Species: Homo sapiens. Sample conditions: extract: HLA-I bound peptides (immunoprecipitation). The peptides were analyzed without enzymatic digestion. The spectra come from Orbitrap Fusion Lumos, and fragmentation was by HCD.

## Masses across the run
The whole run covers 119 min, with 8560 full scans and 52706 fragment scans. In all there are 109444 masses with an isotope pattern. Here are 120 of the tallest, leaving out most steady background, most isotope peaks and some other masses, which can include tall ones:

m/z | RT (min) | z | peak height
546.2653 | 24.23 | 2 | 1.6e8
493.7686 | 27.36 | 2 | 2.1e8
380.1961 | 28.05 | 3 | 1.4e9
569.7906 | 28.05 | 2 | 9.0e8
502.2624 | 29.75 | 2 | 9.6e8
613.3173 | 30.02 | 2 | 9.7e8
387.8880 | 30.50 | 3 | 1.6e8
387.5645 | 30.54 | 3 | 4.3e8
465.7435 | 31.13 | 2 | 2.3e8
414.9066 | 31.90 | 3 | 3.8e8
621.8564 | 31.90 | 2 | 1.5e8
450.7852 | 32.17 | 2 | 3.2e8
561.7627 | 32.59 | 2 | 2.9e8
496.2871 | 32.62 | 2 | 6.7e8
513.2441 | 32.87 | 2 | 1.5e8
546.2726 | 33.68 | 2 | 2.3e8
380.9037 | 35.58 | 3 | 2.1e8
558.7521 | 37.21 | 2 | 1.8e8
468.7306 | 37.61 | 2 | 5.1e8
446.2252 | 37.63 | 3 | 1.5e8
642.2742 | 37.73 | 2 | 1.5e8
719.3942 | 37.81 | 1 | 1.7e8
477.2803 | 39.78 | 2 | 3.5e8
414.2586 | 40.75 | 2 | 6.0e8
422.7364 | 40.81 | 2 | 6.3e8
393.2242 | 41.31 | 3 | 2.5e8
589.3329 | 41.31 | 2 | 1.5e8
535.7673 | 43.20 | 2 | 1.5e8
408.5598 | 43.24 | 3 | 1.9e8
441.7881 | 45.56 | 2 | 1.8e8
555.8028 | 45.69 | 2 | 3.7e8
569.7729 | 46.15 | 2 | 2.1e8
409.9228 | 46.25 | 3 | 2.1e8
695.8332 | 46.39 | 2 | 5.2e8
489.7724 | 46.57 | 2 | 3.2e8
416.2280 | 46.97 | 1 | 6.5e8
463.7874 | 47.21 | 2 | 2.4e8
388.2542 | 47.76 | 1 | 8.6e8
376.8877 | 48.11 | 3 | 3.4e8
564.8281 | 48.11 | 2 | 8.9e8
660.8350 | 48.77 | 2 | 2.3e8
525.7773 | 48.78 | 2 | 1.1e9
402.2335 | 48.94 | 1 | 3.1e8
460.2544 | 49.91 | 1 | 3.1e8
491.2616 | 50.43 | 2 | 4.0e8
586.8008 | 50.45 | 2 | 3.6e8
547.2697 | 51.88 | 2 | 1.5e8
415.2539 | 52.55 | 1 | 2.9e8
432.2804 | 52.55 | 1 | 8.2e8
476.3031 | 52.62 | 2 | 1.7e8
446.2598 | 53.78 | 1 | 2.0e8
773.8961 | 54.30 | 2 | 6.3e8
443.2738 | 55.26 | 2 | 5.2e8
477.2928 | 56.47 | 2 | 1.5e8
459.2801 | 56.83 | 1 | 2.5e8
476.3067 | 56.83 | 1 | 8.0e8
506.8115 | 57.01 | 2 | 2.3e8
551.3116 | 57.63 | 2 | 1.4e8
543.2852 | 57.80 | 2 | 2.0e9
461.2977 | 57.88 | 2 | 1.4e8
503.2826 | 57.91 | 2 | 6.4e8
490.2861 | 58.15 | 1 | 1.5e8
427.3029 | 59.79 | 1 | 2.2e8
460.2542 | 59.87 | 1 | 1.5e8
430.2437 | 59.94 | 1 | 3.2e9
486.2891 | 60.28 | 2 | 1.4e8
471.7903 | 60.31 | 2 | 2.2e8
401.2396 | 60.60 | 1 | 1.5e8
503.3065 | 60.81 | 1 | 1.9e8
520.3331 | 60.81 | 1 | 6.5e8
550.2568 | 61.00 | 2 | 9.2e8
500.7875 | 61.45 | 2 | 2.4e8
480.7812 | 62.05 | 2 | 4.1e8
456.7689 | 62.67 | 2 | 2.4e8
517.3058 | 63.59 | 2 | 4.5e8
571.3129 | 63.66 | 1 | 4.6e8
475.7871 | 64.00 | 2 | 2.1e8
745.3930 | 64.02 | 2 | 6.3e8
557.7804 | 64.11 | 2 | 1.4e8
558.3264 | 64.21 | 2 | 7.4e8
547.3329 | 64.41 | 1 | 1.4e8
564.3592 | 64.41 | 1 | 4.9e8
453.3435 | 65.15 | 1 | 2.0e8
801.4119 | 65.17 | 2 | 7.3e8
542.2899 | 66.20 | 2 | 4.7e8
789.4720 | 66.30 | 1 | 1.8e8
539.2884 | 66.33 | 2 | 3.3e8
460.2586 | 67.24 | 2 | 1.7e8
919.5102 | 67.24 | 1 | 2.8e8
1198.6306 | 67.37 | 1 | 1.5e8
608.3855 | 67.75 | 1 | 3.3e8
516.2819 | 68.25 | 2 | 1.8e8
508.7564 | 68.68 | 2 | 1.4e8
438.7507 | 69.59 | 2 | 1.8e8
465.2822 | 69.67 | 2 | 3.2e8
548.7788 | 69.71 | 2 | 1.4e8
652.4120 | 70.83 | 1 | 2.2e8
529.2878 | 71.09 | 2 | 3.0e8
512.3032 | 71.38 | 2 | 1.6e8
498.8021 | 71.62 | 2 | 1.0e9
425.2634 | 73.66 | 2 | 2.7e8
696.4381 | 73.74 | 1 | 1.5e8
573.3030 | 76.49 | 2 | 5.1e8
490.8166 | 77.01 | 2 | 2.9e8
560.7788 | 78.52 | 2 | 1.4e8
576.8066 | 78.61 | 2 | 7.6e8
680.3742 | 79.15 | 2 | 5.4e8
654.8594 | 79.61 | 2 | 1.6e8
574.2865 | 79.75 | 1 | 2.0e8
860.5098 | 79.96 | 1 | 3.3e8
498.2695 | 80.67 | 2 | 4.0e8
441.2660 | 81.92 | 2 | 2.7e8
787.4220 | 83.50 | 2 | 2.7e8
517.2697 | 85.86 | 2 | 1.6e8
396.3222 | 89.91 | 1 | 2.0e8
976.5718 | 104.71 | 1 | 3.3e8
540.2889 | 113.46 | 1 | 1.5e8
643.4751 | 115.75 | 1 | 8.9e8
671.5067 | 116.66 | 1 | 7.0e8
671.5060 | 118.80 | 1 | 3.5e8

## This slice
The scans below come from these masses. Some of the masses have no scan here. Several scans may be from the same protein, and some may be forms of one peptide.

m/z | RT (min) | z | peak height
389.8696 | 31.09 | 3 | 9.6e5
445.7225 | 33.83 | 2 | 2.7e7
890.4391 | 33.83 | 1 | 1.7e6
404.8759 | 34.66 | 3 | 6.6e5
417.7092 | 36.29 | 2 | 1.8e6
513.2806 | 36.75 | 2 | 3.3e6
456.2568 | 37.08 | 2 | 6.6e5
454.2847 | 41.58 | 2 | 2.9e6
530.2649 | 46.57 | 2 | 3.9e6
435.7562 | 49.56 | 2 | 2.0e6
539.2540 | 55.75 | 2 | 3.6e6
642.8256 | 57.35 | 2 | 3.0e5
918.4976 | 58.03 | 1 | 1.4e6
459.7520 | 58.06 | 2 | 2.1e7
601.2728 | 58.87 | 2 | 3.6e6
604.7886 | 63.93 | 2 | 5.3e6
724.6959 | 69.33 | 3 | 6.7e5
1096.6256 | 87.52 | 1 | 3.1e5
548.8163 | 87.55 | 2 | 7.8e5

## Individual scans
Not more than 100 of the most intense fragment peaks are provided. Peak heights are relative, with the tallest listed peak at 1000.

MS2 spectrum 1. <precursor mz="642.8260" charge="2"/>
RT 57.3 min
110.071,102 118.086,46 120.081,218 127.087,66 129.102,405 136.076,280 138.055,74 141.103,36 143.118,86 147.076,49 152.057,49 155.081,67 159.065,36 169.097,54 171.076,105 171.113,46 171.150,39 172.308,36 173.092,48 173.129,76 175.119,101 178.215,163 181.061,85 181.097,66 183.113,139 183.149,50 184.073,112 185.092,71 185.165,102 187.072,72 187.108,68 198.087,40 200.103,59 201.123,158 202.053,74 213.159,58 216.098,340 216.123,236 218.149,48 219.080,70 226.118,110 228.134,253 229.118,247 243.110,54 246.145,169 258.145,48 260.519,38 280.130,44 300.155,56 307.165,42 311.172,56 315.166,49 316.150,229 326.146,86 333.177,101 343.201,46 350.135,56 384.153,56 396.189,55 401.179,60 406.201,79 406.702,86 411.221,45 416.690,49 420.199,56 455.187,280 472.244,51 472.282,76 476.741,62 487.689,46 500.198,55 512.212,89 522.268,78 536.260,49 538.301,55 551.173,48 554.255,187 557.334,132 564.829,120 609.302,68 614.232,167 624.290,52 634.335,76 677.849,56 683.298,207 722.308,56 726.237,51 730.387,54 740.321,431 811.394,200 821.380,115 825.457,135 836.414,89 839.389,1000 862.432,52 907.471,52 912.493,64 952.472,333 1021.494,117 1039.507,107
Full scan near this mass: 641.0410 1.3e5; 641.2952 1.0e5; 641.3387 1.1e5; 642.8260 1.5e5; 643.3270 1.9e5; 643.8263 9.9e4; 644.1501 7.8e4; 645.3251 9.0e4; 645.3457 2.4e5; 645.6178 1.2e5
Peak labels: y(1) (118.09), y(2) (246.15), y(3) (333.18), b(3) (326.15), b(4) (455.19), b(5) (554.26), b(6) (683.30), b(7) (740.32), b(8) (839.39), b(8)++ (420.20), b(9) (952.47), b(9)++ (476.74), b(10) (1039.51), y(2)-H2O (228.13), y(2)-NH3 (229.12), y(3)-H2O (315.17), y(3)-NH3 (316.15), b(2)-H2O (171.08), b(7)-H2O (722.31), b(8)-H2O (821.38), b(10)-H2O (1021.49), a(8) (811.39), Imm-H (110.07)
Putative IDs:
  STHEVEGVLSQV (firm)
From: Long-chain fatty acid transport protein 5 (SLC27A5, Q9Y2P5)

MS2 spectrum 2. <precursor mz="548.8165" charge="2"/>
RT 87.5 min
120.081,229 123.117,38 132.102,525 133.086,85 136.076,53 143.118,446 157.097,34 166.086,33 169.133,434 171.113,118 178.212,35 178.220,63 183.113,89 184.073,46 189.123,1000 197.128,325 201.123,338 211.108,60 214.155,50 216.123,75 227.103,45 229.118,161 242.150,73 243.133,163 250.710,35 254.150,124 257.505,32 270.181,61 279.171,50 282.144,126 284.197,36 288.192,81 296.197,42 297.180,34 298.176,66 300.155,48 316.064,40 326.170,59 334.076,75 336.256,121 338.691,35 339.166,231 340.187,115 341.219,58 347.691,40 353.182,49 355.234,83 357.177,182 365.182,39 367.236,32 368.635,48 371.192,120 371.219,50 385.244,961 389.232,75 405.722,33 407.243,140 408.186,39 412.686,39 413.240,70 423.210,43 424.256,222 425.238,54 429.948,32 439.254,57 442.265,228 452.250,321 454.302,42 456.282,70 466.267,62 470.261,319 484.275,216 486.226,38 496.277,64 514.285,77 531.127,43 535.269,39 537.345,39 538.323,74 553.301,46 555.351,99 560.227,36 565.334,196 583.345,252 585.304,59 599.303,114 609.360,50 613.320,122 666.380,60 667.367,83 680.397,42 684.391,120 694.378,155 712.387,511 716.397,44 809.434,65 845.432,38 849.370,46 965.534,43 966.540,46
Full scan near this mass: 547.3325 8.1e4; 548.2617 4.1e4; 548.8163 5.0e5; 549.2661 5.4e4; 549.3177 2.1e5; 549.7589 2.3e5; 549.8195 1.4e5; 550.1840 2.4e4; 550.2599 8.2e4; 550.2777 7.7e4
Peak labels: y(1) (132.10), y(2) (189.12), y(3) (288.19), y(4) (385.24), y(5) (514.29), b(2) (229.12), b(3) (300.16), b(4) (357.18), b(5) (470.26), b(6) (583.35), b(7) (712.39), b(8) (809.43), b(10) (965.53), y(2)-H2O (171.11), y(3)-H2O (270.18), y(4)-H2O (367.24), y(5)-H2O (496.28), y(6)-H2O (609.36), b(2)-H2O (211.11), b(3)-H2O (282.14), b(4)-H2O (339.17), b(5)-H2O (452.25), b(6)-H2O (565.33), b(7)-H2O (694.38), a(2) (201.12), a(5) (442.27), a(6) (555.35), a(7) (684.39), internal VG (157.10), internal PV-CO (169.13), internal PV (197.13), internal EP (227.10), internal AGI (242.15), internal LE (243.13), internal PVG (254.15), internal GIL (284.20), internal EPV (326.17), internal LEP (340.19), internal VAGI (341.22), internal AGIL (355.23), internal GILE (413.24), internal LEPV (439.25), b(10) 13C (966.54)
Putative IDs:
  EVAGILEPVGL (firm)
From: Outer kinetochore KNL1 complex subunit ZWINT (ZWINT, O95229)

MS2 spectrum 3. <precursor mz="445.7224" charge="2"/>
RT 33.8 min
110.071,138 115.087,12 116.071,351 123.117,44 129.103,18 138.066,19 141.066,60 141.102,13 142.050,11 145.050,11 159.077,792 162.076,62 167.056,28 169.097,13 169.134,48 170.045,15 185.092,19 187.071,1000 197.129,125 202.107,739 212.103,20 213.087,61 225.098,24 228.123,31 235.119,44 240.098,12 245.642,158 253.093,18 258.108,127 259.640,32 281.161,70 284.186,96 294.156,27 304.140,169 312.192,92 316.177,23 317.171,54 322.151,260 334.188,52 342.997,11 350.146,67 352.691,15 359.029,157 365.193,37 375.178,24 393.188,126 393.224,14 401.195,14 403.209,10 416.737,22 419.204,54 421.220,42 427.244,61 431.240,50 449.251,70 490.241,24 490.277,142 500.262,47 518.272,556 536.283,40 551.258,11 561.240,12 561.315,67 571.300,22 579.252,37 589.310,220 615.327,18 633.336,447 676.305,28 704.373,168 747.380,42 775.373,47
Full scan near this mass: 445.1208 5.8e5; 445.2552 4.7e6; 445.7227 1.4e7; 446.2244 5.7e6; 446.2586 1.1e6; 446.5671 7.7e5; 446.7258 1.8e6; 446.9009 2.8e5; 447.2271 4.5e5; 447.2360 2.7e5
Peak labels: y(1) (116.07), y(3) (312.19), y(4) (449.25), y(5) (536.28), y(6) (633.34), y(6)++ (317.17), y(7) (704.37), y(7)++ (352.69), b(2) (187.07), b(3) (258.11), b(6) (579.25), b(7) (676.31), b(8) (775.37), y(2)-H2O (197.13), y(4)-H2O (431.24), y(5)-H2O (518.27), y(5)-H2O++ (259.64), y(6)-H2O (615.33), b(3)-H2O (240.10), b(6)-H2O (561.24), a(2) (159.08), a(6) (551.26), a(8) (747.38), internal AP-CO (141.10), internal AP (169.10), internal PS (185.09), internal SH (225.10), internal HP (235.12), internal PSH-H2O (304.14), internal PSH (322.15), internal HPV (334.19), internal APSH (393.19), internal PSHP (419.20), internal SHPV (421.22), Imm-H (110.07)
Putative IDs:
  DAAPSHPVP (firm)
From: Long-chain fatty acid transport protein 5 (SLC27A5, Q9Y2P5)

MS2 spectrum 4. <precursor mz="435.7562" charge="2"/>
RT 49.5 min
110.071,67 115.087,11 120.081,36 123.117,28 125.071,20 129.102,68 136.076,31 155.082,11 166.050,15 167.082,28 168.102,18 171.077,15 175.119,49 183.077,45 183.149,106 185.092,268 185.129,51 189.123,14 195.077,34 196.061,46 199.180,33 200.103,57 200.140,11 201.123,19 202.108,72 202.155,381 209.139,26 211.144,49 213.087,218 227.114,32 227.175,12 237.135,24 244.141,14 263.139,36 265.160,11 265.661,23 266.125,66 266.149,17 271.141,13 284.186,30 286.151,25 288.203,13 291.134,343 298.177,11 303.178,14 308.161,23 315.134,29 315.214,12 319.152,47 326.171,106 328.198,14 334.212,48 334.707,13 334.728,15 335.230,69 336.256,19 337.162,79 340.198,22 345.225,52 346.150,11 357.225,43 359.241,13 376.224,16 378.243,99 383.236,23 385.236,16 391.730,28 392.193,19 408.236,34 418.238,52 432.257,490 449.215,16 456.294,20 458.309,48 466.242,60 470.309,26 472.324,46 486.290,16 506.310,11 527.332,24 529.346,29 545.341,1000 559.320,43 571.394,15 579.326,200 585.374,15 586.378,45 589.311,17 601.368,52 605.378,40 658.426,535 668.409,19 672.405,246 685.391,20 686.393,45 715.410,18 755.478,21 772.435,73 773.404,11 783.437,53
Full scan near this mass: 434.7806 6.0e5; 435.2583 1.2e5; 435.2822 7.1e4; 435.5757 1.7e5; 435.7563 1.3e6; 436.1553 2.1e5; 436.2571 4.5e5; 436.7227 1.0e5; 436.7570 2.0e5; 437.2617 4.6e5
Peak labels: y(2) (189.12), y(3) (345.23), y(4) (432.26), y(5) (545.34), y(6) (658.43), y(7) (755.48), y(7)++ (378.24), b(2) (213.09), b(3) (326.17), y(3)-NH3 (328.20), y(5)-H2O (527.33), b(2)-H2O (195.08), b(3)-H2O (308.16), a(2) (185.09), a(3) (298.18), internal PI-CO (183.15), internal II-CO (199.18), internal IS (201.12), internal PI (211.14), internal II (227.18), internal SR (244.14), internal ISR (357.23), internal ISRV (456.29), internal IISR (470.31)
Putative IDs:
  DPIISRVA (firm)
From: Protein BTG2 (BTG2, P78543)
Probably mixed in: AQAEALRI/2 at m/z 436.25, with b(2) (200.10), b(3) (271.14), y(2) (288.20), y(4) (472.32), y(5) (601.37), y(6) (672.41)

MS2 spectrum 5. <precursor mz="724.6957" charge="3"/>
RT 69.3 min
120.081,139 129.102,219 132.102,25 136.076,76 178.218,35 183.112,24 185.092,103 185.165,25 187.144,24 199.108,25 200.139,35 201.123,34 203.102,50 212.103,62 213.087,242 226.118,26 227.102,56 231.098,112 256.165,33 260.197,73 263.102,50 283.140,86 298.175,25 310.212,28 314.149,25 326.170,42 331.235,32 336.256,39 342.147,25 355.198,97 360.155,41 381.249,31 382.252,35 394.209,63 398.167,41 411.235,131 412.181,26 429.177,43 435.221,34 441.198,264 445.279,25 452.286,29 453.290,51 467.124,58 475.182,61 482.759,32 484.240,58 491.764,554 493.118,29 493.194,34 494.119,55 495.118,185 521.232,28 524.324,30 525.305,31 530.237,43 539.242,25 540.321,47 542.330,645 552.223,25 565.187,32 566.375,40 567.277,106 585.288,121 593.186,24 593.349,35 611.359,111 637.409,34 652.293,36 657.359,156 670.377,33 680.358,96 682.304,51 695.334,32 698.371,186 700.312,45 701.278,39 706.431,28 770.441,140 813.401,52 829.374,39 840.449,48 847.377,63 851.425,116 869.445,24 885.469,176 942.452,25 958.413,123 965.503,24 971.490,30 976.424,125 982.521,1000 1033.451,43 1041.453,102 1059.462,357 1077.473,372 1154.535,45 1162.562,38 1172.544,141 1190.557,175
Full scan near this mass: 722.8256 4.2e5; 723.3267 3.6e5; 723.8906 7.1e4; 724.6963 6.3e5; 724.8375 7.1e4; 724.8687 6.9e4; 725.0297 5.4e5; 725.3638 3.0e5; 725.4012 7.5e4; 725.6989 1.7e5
Peak labels: y(1) (132.10), y(2) (260.20), y(3) (331.24), y(4) (445.28), y(5) (542.33), y(6) (657.36), y(7) (770.44), y(8) (885.47), y(9) (982.52), y(9)++ (491.76), y(15)++ (840.45), y(17)++ (971.49), b(2) (231.10), b(4) (493.19), b(7) (847.38), b(8) (976.42), b(9) (1077.47), b(9)++ (539.24), b(10) (1190.56), y(5)-NH3 (525.31), y(9)-NH3 (965.50), y(9)-H2O++ (482.76), b(2)-H2O (213.09), b(3)-H2O (360.16), b(4)-H2O (475.18), b(6)-H2O (701.28), b(7)-H2O (829.37), b(8)-H2O (958.41), b(9)-H2O (1059.46), b(9)-H2O++ (530.24), b(10)-H2O (1172.54), a(2) (203.10), a(10) (1162.56), internal PE-CO (199.11), internal AK (200.14), internal PN (212.10), internal PE (227.10), internal FD (263.10), internal PNA (283.14), internal IPD (326.17), internal PEK (355.20), internal DPNA (398.17), internal PNAK (411.24), internal PDID (441.20), internal PEKE (484.24), internal PEKET (585.29), internal PDIDPN (652.29), internal PEKETI (698.37), Imm-F (120.08)
Putative IDs:
  ETFDPEKETIPDIDPNAKL (firm)
From: Coatomer subunit alpha (COPA, P53621)

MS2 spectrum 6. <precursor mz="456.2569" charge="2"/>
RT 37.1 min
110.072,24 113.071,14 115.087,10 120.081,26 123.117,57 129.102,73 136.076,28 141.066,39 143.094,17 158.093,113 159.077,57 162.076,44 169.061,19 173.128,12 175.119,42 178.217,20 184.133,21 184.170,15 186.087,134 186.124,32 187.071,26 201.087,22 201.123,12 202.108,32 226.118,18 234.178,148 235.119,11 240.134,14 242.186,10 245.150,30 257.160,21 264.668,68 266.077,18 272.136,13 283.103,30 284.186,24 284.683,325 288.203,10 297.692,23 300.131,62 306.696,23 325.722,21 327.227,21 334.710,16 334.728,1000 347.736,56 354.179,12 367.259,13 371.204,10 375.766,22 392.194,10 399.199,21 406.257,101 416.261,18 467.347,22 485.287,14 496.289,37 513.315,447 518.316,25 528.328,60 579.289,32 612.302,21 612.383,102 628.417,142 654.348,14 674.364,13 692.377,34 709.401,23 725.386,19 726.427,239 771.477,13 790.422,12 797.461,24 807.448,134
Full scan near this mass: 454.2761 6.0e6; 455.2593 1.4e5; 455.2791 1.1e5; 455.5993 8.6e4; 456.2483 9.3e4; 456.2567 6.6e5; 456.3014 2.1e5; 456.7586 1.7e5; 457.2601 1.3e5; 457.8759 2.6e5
Peak labels: y(1) (175.12), y(2) (288.20), y(3) (416.26), y(4) (513.32), y(4)++ (257.16), y(5) (612.38), y(5)++ (306.70), y(6) (726.43), y(7) (797.46), b(2) (186.09), b(3) (300.13), b(4) (399.20), y(4)-NH3 (496.29), y(6)-NH3 (709.40), b(2)-NH3 (169.06), b(3)-NH3 (283.10), a(2) (158.09), a(3) (272.14), a(4) (371.20)
Putative IDs:
  NANVPQIR (firm)
From: Beta-catenin-like protein 1 (CTNNBL1, Q8WYA6)

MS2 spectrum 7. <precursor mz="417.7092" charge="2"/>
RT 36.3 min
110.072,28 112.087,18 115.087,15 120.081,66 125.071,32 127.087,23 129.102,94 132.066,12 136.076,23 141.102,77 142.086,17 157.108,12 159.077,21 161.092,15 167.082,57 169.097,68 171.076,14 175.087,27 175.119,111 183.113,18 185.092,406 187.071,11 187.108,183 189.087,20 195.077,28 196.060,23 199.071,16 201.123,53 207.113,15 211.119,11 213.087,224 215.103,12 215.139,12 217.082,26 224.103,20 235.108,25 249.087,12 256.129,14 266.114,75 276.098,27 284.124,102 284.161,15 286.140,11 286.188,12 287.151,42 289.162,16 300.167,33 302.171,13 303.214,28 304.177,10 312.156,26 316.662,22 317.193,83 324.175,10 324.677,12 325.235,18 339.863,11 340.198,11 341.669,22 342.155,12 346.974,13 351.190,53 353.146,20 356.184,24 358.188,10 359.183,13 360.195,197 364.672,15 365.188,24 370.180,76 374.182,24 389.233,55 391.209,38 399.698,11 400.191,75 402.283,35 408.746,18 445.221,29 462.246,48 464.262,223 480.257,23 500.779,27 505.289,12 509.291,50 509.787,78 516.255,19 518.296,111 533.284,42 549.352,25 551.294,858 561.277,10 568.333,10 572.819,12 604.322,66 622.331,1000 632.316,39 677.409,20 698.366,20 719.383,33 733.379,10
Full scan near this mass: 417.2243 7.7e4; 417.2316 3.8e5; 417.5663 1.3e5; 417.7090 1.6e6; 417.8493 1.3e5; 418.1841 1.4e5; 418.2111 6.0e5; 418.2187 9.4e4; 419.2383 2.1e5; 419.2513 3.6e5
Peak labels: y(2) (161.09), y(3) (317.19), y(4) (464.26), y(5) (551.29), y(6) (622.33), y(7) (719.38), y(7)++ (360.20), b(2) (213.09), b(3) (284.12), y(3)-NH3 (300.17), y(5)-H2O (533.28), y(6)-H2O (604.32), y(7)-H2O++ (351.19), b(2)-H2O (195.08), b(3)-H2O (266.11), b(4)-H2O (353.15), b(7)-NH3++ (364.67), a(2) (185.09), a(3) (256.13), internal PA-CO (141.10), internal AS (159.08), internal PA (169.10), internal SF-CO (207.11), internal SF (235.11), internal FR (304.18), internal SFR (391.21), internal ASFR (462.25), Imm-R-NH3 (112.09), Imm-F (120.08)
Putative IDs:
  DPASFRAA (firm)
From: Adenine phosphoribosyltransferase (APRT, P07741)

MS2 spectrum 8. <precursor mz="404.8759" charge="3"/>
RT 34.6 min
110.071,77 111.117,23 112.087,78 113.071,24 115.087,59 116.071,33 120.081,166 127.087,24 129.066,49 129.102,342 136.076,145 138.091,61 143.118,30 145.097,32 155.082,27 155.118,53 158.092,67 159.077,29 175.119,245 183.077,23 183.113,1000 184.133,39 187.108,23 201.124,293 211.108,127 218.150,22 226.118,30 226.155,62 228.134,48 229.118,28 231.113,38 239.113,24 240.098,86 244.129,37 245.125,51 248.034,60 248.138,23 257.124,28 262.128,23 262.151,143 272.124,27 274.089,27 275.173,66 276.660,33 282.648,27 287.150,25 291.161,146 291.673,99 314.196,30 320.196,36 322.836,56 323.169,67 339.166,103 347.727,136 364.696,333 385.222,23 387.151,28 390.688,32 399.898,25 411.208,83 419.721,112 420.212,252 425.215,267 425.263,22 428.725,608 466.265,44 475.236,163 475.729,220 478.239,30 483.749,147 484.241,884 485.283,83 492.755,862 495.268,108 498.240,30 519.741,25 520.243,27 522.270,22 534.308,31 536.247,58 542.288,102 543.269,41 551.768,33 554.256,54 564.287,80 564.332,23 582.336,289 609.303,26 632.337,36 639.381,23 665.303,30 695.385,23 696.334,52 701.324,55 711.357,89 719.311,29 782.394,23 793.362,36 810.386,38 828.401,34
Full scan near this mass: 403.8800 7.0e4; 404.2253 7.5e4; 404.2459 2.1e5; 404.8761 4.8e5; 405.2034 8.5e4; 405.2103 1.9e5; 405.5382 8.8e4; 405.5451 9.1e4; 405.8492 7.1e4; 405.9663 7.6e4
Peak labels: y(1) (175.12), y(2) (262.15), y(3) (425.22), y(4)++ (291.16), y(5)++ (364.70), y(6)++ (428.73), y(7)++ (492.76), y(8)++ (542.29), b(2) (229.12), y(1)-NH3 (158.09), y(2)-NH3 (245.13), y(4)-NH3 (564.29), y(4)-NH3++ (282.65), y(5)-NH3 (711.36), y(6)-H2O++ (419.72), y(6)-NH3++ (420.21), y(7)-H2O++ (483.75), y(7)-NH3++ (484.24), b(2)-H2O (211.11), b(3)-H2O (339.17), a(2) (201.12), internal VQ (228.13), internal QQ (257.12), Imm-R-NH3 (112.09), Imm-F (120.08), Imm-Y (136.08)
Putative IDs:
  EVQQFRYSR (firm)
From: Dedicator of cytokinesis protein 5 (DOCK5, Q9H7D0)

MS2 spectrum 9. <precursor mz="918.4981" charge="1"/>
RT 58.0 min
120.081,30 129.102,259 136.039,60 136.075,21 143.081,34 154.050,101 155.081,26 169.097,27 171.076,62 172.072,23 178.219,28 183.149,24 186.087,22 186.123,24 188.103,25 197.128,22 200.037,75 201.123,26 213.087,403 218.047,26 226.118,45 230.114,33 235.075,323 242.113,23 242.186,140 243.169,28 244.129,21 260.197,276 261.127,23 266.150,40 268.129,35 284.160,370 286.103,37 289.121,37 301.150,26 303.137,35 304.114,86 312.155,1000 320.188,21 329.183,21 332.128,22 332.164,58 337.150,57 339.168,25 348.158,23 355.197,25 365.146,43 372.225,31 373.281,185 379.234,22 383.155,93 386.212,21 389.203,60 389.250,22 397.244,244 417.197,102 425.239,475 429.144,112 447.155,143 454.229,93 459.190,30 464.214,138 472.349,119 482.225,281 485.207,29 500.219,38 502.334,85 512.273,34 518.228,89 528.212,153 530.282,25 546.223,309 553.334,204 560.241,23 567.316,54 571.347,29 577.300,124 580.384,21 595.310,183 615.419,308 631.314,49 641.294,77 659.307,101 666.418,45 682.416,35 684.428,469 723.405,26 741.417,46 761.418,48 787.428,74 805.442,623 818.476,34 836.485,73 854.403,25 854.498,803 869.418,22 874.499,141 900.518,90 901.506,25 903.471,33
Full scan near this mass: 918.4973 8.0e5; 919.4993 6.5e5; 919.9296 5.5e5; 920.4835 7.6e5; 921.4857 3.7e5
Peak labels: y(2) (260.20), y(3) (373.28), y(4) (472.35), y(6) (684.43), b(2) (235.08), b(3) (332.13), b(4) (447.16), b(5) (546.22), b(6) (659.31), y(2)-H2O (242.19), y(6)-H2O (666.42), b(2)-CH4SO (171.08), b(3)-CH4SO (268.13), b(4)-CH4SO (383.16), b(4)-H2O (429.14), b(5)-CH4SO (482.23), b(5)-H2O (528.21), b(6)-CH4SO (595.31), b(6)-H2O (641.29), b(7)-CH4SO (723.41), a(5) (518.23), a(6) (631.31), prec-CH4SO (854.50), internal PDV (312.16), internal PDVL (425.24), internal M(+15.99)PDV (459.19), internal PDVLK (553.33)
Putative IDs:
  SM(+15.99)PDVLKI (firm)
From: Protein TASOR (TASOR, Q9UK61)

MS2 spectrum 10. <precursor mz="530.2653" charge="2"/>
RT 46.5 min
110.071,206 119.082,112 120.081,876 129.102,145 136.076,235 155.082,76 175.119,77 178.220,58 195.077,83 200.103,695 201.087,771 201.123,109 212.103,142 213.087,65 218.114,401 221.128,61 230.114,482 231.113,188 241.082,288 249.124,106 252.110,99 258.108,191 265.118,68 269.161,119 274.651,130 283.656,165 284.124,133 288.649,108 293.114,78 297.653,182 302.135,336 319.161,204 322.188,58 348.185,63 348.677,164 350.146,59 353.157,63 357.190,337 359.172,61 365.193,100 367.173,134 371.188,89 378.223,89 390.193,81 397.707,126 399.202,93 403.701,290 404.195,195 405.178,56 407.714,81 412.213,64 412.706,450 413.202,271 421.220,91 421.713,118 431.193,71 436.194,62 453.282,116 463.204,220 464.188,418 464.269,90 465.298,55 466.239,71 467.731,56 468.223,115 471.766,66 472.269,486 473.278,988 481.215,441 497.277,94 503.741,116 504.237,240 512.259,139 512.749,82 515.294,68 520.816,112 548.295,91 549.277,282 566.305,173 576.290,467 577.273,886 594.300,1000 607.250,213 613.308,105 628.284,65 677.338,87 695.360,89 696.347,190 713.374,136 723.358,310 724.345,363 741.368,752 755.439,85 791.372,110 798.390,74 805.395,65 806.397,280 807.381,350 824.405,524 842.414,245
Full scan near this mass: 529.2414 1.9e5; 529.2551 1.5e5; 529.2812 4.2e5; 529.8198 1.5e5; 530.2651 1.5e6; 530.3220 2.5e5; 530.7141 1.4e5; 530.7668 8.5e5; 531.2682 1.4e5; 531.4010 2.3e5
Peak labels: y(2) (218.11), y(3) (319.16), b(2) (230.11), b(3) (367.17), b(4) (481.22), b(5) (594.30), b(5)++ (297.65), b(6) (741.37), b(6)++ (371.19), b(7) (842.41), b(7)++ (421.71), y(2)-H2O (200.10), y(2)-NH3 (201.09), y(3)-NH3 (302.14), b(2)-H2O (212.10), b(2)-NH3 (213.09), b(3)-NH3 (350.15), b(4)-H2O (463.20), b(4)-NH3 (464.19), b(5)-H2O (576.29), b(5)-NH3 (577.27), b(5)-H2O++ (288.65), b(6)-H2O (723.36), b(6)-NH3 (724.35), b(7)-H2O (824.41), b(7)-H2O++ (412.71), b(7)-NH3++ (413.20), a(5) (566.31), a(6) (713.37), internal FT-CO (221.13), internal FT-H2O (231.11), internal FT (249.12), internal HN (252.11), internal THN (353.16), internal HNI (365.19), internal THNI (466.24), internal HNIF (512.26), Imm-H (110.07), Imm-F (120.08)
Putative IDs:
  QTHNIFTQA (firm)
From: Zinc transporter 7 (SLC30A7, Q8NEW0)

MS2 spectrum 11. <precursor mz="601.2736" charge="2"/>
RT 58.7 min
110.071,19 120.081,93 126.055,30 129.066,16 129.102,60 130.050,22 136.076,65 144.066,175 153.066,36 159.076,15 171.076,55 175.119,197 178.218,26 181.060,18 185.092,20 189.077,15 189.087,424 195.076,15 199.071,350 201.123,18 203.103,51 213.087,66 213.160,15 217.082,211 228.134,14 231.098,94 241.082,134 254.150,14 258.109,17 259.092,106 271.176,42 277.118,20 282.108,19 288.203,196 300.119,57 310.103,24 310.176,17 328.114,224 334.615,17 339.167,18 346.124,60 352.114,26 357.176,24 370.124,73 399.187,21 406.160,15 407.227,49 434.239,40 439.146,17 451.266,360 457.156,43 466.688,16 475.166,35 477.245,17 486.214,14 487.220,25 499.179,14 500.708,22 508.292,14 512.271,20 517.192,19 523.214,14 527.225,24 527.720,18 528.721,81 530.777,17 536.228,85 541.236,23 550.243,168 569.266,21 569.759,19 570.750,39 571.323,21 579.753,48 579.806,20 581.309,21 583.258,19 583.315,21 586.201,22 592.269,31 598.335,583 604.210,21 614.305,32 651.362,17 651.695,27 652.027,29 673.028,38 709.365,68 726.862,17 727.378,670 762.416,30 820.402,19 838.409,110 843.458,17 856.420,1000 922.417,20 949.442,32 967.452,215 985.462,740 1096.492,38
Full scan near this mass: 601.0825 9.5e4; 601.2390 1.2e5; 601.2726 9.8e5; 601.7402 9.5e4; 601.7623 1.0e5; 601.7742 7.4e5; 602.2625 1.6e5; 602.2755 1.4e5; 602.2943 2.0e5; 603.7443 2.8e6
Peak labels: y(1) (175.12), y(2) (288.20), y(3) (451.27), y(4) (598.34), y(5) (727.38), y(6) (856.42), y(7) (985.46), b(2) (217.08), b(3) (346.12), b(4) (475.17), b(5) (604.21), y(2)-NH3 (271.18), y(3)-NH3 (434.24), y(4)-NH3 (581.31), y(5)-H2O (709.37), y(6)-H2O (838.41), y(7)-H2O (967.45), b(2)-H2O (199.07), b(3)-H2O (328.11), b(4)-H2O (457.16), b(5)-H2O (586.20), a(2) (189.09), prec-H2O++ (592.27), internal TE-CO (203.10), internal TE-H2O (213.09), internal TE (231.10), internal EE-H2O (241.08), internal EE (259.09), internal EF (277.12), internal EEF (406.16), Imm-F (120.08), Imm-Y (136.08)
Putative IDs:
  DTEEEFYLR (firm)
From: Beta-catenin-like protein 1 (CTNNBL1, Q8WYA6)

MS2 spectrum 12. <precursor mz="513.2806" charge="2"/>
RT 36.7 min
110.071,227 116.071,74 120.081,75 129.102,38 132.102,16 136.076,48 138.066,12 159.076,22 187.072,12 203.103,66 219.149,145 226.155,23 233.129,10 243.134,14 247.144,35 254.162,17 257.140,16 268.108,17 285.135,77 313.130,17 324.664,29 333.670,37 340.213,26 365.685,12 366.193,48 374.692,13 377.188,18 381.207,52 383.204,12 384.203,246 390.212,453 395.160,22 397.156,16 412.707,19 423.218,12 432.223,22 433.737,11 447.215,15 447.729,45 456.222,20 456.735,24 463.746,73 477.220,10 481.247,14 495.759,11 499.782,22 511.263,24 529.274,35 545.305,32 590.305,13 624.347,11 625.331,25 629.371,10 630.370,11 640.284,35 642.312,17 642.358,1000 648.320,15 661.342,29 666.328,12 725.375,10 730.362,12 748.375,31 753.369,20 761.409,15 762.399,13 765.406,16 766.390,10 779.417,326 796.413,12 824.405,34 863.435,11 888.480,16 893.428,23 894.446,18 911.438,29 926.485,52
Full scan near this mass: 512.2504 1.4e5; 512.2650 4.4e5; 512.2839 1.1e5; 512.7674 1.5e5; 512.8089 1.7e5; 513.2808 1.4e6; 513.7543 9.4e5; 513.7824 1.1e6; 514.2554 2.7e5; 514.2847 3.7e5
Peak labels: y(1) (132.10), y(4) (545.31), y(5) (642.36), y(6) (779.42), y(6)++ (390.21), y(7) (926.49), y(7)++ (463.75), b(2) (247.14), b(3) (384.20), b(7)++ (447.73), y(2)-H2O (243.13), y(5)-H2O (624.35), y(5)-NH3 (625.33), y(6)-H2O (761.41), y(6)-H2O++ (381.21), b(3)-H2O (366.19), a(2) (219.15), internal PR (254.16), internal FH-CO (257.14), internal FH (285.14), internal PRQE (511.26), Imm-H (110.07), Imm-F (120.08)
Putative IDs:
  VFHPRQEL (firm)
From: Coatomer subunit alpha (COPA, P53621)

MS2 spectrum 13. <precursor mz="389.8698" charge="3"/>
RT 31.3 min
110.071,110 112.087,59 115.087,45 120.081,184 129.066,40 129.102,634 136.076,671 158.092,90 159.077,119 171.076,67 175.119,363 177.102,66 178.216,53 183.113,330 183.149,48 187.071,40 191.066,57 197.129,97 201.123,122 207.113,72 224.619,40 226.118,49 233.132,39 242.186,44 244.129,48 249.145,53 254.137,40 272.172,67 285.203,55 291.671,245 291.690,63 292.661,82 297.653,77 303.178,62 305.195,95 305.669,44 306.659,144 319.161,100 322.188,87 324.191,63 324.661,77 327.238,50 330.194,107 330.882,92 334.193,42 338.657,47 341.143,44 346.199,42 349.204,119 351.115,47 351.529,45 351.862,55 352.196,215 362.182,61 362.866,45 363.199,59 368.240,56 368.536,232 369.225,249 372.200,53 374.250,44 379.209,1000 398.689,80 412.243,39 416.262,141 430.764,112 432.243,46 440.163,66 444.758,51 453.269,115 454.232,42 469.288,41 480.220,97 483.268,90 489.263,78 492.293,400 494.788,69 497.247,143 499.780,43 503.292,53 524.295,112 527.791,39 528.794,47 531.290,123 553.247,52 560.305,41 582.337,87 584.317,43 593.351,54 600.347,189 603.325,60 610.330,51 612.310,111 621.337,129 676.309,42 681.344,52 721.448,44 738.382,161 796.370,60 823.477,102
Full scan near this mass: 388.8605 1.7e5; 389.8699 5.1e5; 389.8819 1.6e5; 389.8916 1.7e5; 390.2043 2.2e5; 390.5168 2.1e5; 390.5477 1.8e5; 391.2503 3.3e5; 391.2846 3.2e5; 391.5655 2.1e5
Peak labels: y(1) (175.12), y(2) (322.19), y(3) (379.21), y(4) (492.29), y(5) (621.34), y(7)++ (453.27), y(8)+++ (351.53), b(5) (676.31), b(5)++ (338.66), b(8)++ (497.25), y(1)-NH3 (158.09), y(3)-NH3 (362.18), y(5)-H2O (603.33), y(7)-NH3++ (444.76), b(4)-CH4SO (483.27), b(5)-CH4SO (612.31), prec-CH4SO+++ (368.54), Imm-R-NH3 (112.09), Imm-F (120.08), y(8)+++ 13C (351.86)
Putative IDs:
  DM(+15.99)RKEIGFR (firm)
From: Dedicator of cytokinesis protein 5 (DOCK5, Q9H7D0)

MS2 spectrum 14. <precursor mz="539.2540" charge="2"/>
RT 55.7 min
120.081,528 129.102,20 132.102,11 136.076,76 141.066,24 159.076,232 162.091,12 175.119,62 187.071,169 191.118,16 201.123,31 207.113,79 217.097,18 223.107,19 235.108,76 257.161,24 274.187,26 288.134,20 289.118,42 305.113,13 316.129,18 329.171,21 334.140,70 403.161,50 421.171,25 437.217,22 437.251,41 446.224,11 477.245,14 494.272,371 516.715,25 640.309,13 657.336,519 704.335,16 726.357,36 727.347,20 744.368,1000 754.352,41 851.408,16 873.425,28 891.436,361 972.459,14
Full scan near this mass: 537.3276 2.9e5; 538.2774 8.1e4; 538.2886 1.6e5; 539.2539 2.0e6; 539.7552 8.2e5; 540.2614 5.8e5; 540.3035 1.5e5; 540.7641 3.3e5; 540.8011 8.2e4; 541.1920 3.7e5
Peak labels: y(1) (175.12), y(2) (274.19), y(3) (437.25), y(4) (494.27), y(5) (657.34), y(5)++ (329.17), y(6) (744.37), y(7) (891.44), y(7)++ (446.22), b(2) (187.07), b(3) (334.14), b(4) (421.17), y(2)-NH3 (257.16), y(4)-NH3 (477.25), y(5)-NH3 (640.31), y(6)-H2O (726.36), y(6)-NH3 (727.35), y(7)-H2O (873.43), y(7)-H2O++ (437.22), b(3)-H2O (316.13), b(4)-H2O (403.16), a(2) (159.08), internal FS-CO (207.11), internal FS-H2O (217.10), internal FS (235.11), Imm-F (120.08), Imm-Y (136.08)
Putative IDs:
  DAFSYGYVR (firm)
From: Zinc transporter 7 (SLC30A7, Q8NEW0)

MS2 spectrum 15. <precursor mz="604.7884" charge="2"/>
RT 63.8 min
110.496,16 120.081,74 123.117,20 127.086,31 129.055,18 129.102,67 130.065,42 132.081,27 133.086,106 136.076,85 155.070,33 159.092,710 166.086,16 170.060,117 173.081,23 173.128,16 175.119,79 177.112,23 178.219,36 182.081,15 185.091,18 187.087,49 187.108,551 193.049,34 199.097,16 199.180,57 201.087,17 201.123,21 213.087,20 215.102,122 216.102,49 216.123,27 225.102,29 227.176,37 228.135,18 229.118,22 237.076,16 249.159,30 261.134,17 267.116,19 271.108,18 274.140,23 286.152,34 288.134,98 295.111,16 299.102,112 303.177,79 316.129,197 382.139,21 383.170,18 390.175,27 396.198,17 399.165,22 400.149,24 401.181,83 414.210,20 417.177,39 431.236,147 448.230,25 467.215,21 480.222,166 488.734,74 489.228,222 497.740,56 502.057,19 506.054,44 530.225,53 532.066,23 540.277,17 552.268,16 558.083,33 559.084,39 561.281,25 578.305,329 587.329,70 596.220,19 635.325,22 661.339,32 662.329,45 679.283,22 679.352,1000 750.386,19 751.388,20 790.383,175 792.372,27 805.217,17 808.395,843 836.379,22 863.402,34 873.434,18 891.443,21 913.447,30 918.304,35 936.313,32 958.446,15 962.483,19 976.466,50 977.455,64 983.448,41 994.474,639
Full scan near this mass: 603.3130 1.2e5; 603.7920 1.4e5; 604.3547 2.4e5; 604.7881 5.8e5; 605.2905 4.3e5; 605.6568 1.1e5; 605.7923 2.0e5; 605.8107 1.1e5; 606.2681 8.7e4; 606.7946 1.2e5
Peak labels: y(1) (175.12), y(2) (303.18), y(3) (431.24), y(4) (578.31), y(5) (679.35), y(6) (808.40), y(7) (994.47), y(7)++ (497.74), b(2) (215.10), b(3) (401.18), b(4) (530.23), y(2)-NH3 (286.15), y(3)-NH3 (414.21), y(4)-NH3 (561.28), y(5)-H2O (661.34), y(5)-NH3 (662.33), y(6)-H2O (790.38), y(7)-H2O (976.47), y(7)-NH3 (977.46), y(7)-H2O++ (488.73), y(7)-NH3++ (489.23), b(3)-H2O (383.17), a(2) (187.11), internal WE-CO (288.13), internal WE (316.13), internal WET-H2O (399.17), internal WET (417.18), Imm-F (120.08), Imm-W (159.09)
Putative IDs:
  DVWETFQQR (firm)
From: Long-chain fatty acid transport protein 5 (SLC27A5, Q9Y2P5)

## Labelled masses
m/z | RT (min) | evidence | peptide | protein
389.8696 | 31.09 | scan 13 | DM(+15.99)RKEIGFR | DOCK5
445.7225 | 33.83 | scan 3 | DAAPSHPVP | SLC27A5
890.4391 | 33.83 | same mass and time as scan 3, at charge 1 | DAAPSHPVP | SLC27A5
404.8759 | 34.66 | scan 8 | EVQQFRYSR | DOCK5
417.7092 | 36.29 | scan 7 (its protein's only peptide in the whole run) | DPASFRAA | APRT (rests on one peptide)
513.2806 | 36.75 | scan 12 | VFHPRQEL | COPA
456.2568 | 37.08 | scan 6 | NANVPQIR | CTNNBL1
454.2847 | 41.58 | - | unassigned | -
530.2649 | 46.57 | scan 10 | QTHNIFTQA | SLC30A7
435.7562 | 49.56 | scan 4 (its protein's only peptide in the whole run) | DPIISRVA | BTG2 (rests on one peptide)
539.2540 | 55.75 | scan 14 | DAFSYGYVR | SLC30A7
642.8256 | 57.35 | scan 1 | STHEVEGVLSQV | SLC27A5
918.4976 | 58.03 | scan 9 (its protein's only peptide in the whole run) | SM(+15.99)PDVLKI | TASOR (rests on one peptide)
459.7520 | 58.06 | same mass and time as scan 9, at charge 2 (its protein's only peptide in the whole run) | SM(+15.99)PDVLKI | TASOR (rests on one peptide)
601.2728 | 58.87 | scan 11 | DTEEEFYLR | CTNNBL1
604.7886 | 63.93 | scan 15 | DVWETFQQR | SLC27A5
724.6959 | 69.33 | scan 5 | ETFDPEKETIPDIDPNAKL | COPA
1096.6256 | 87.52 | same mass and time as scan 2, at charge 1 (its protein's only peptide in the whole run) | EVAGILEPVGL | ZWINT (rests on one peptide)
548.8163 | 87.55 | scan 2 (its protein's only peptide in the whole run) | EVAGILEPVGL | ZWINT (rests on one peptide)

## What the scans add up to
- Scans 1, 3 and 15: 3 peptides of Long-chain fatty acid transport protein 5 (SLC27A5, Q9Y2P5). These scans cover residues 269-277, 414-422 and 563-574 of its 690 residues.
- Scans 5 and 12: 2 peptides of Coatomer subunit alpha (COPA, P53621). These scans cover residues 256-263 and 776-794 of its 1224 residues.
- Scans 6 and 11: 2 peptides of Beta-catenin-like protein 1 (CTNNBL1, Q8WYA6). These scans cover residues 476-484 and 505-512 of its 563 residues.
- Scans 8 and 13: 2 peptides of Dedicator of cytokinesis protein 5 (DOCK5, Q9H7D0). These scans cover residues 1078-1086 and 1458-1466 of its 1870 residues.
- Scans 10 and 14: 2 peptides of Zinc transporter 7 (SLC30A7, Q8NEW0). These scans cover residues 94-102 and 354-362 of its 376 residues.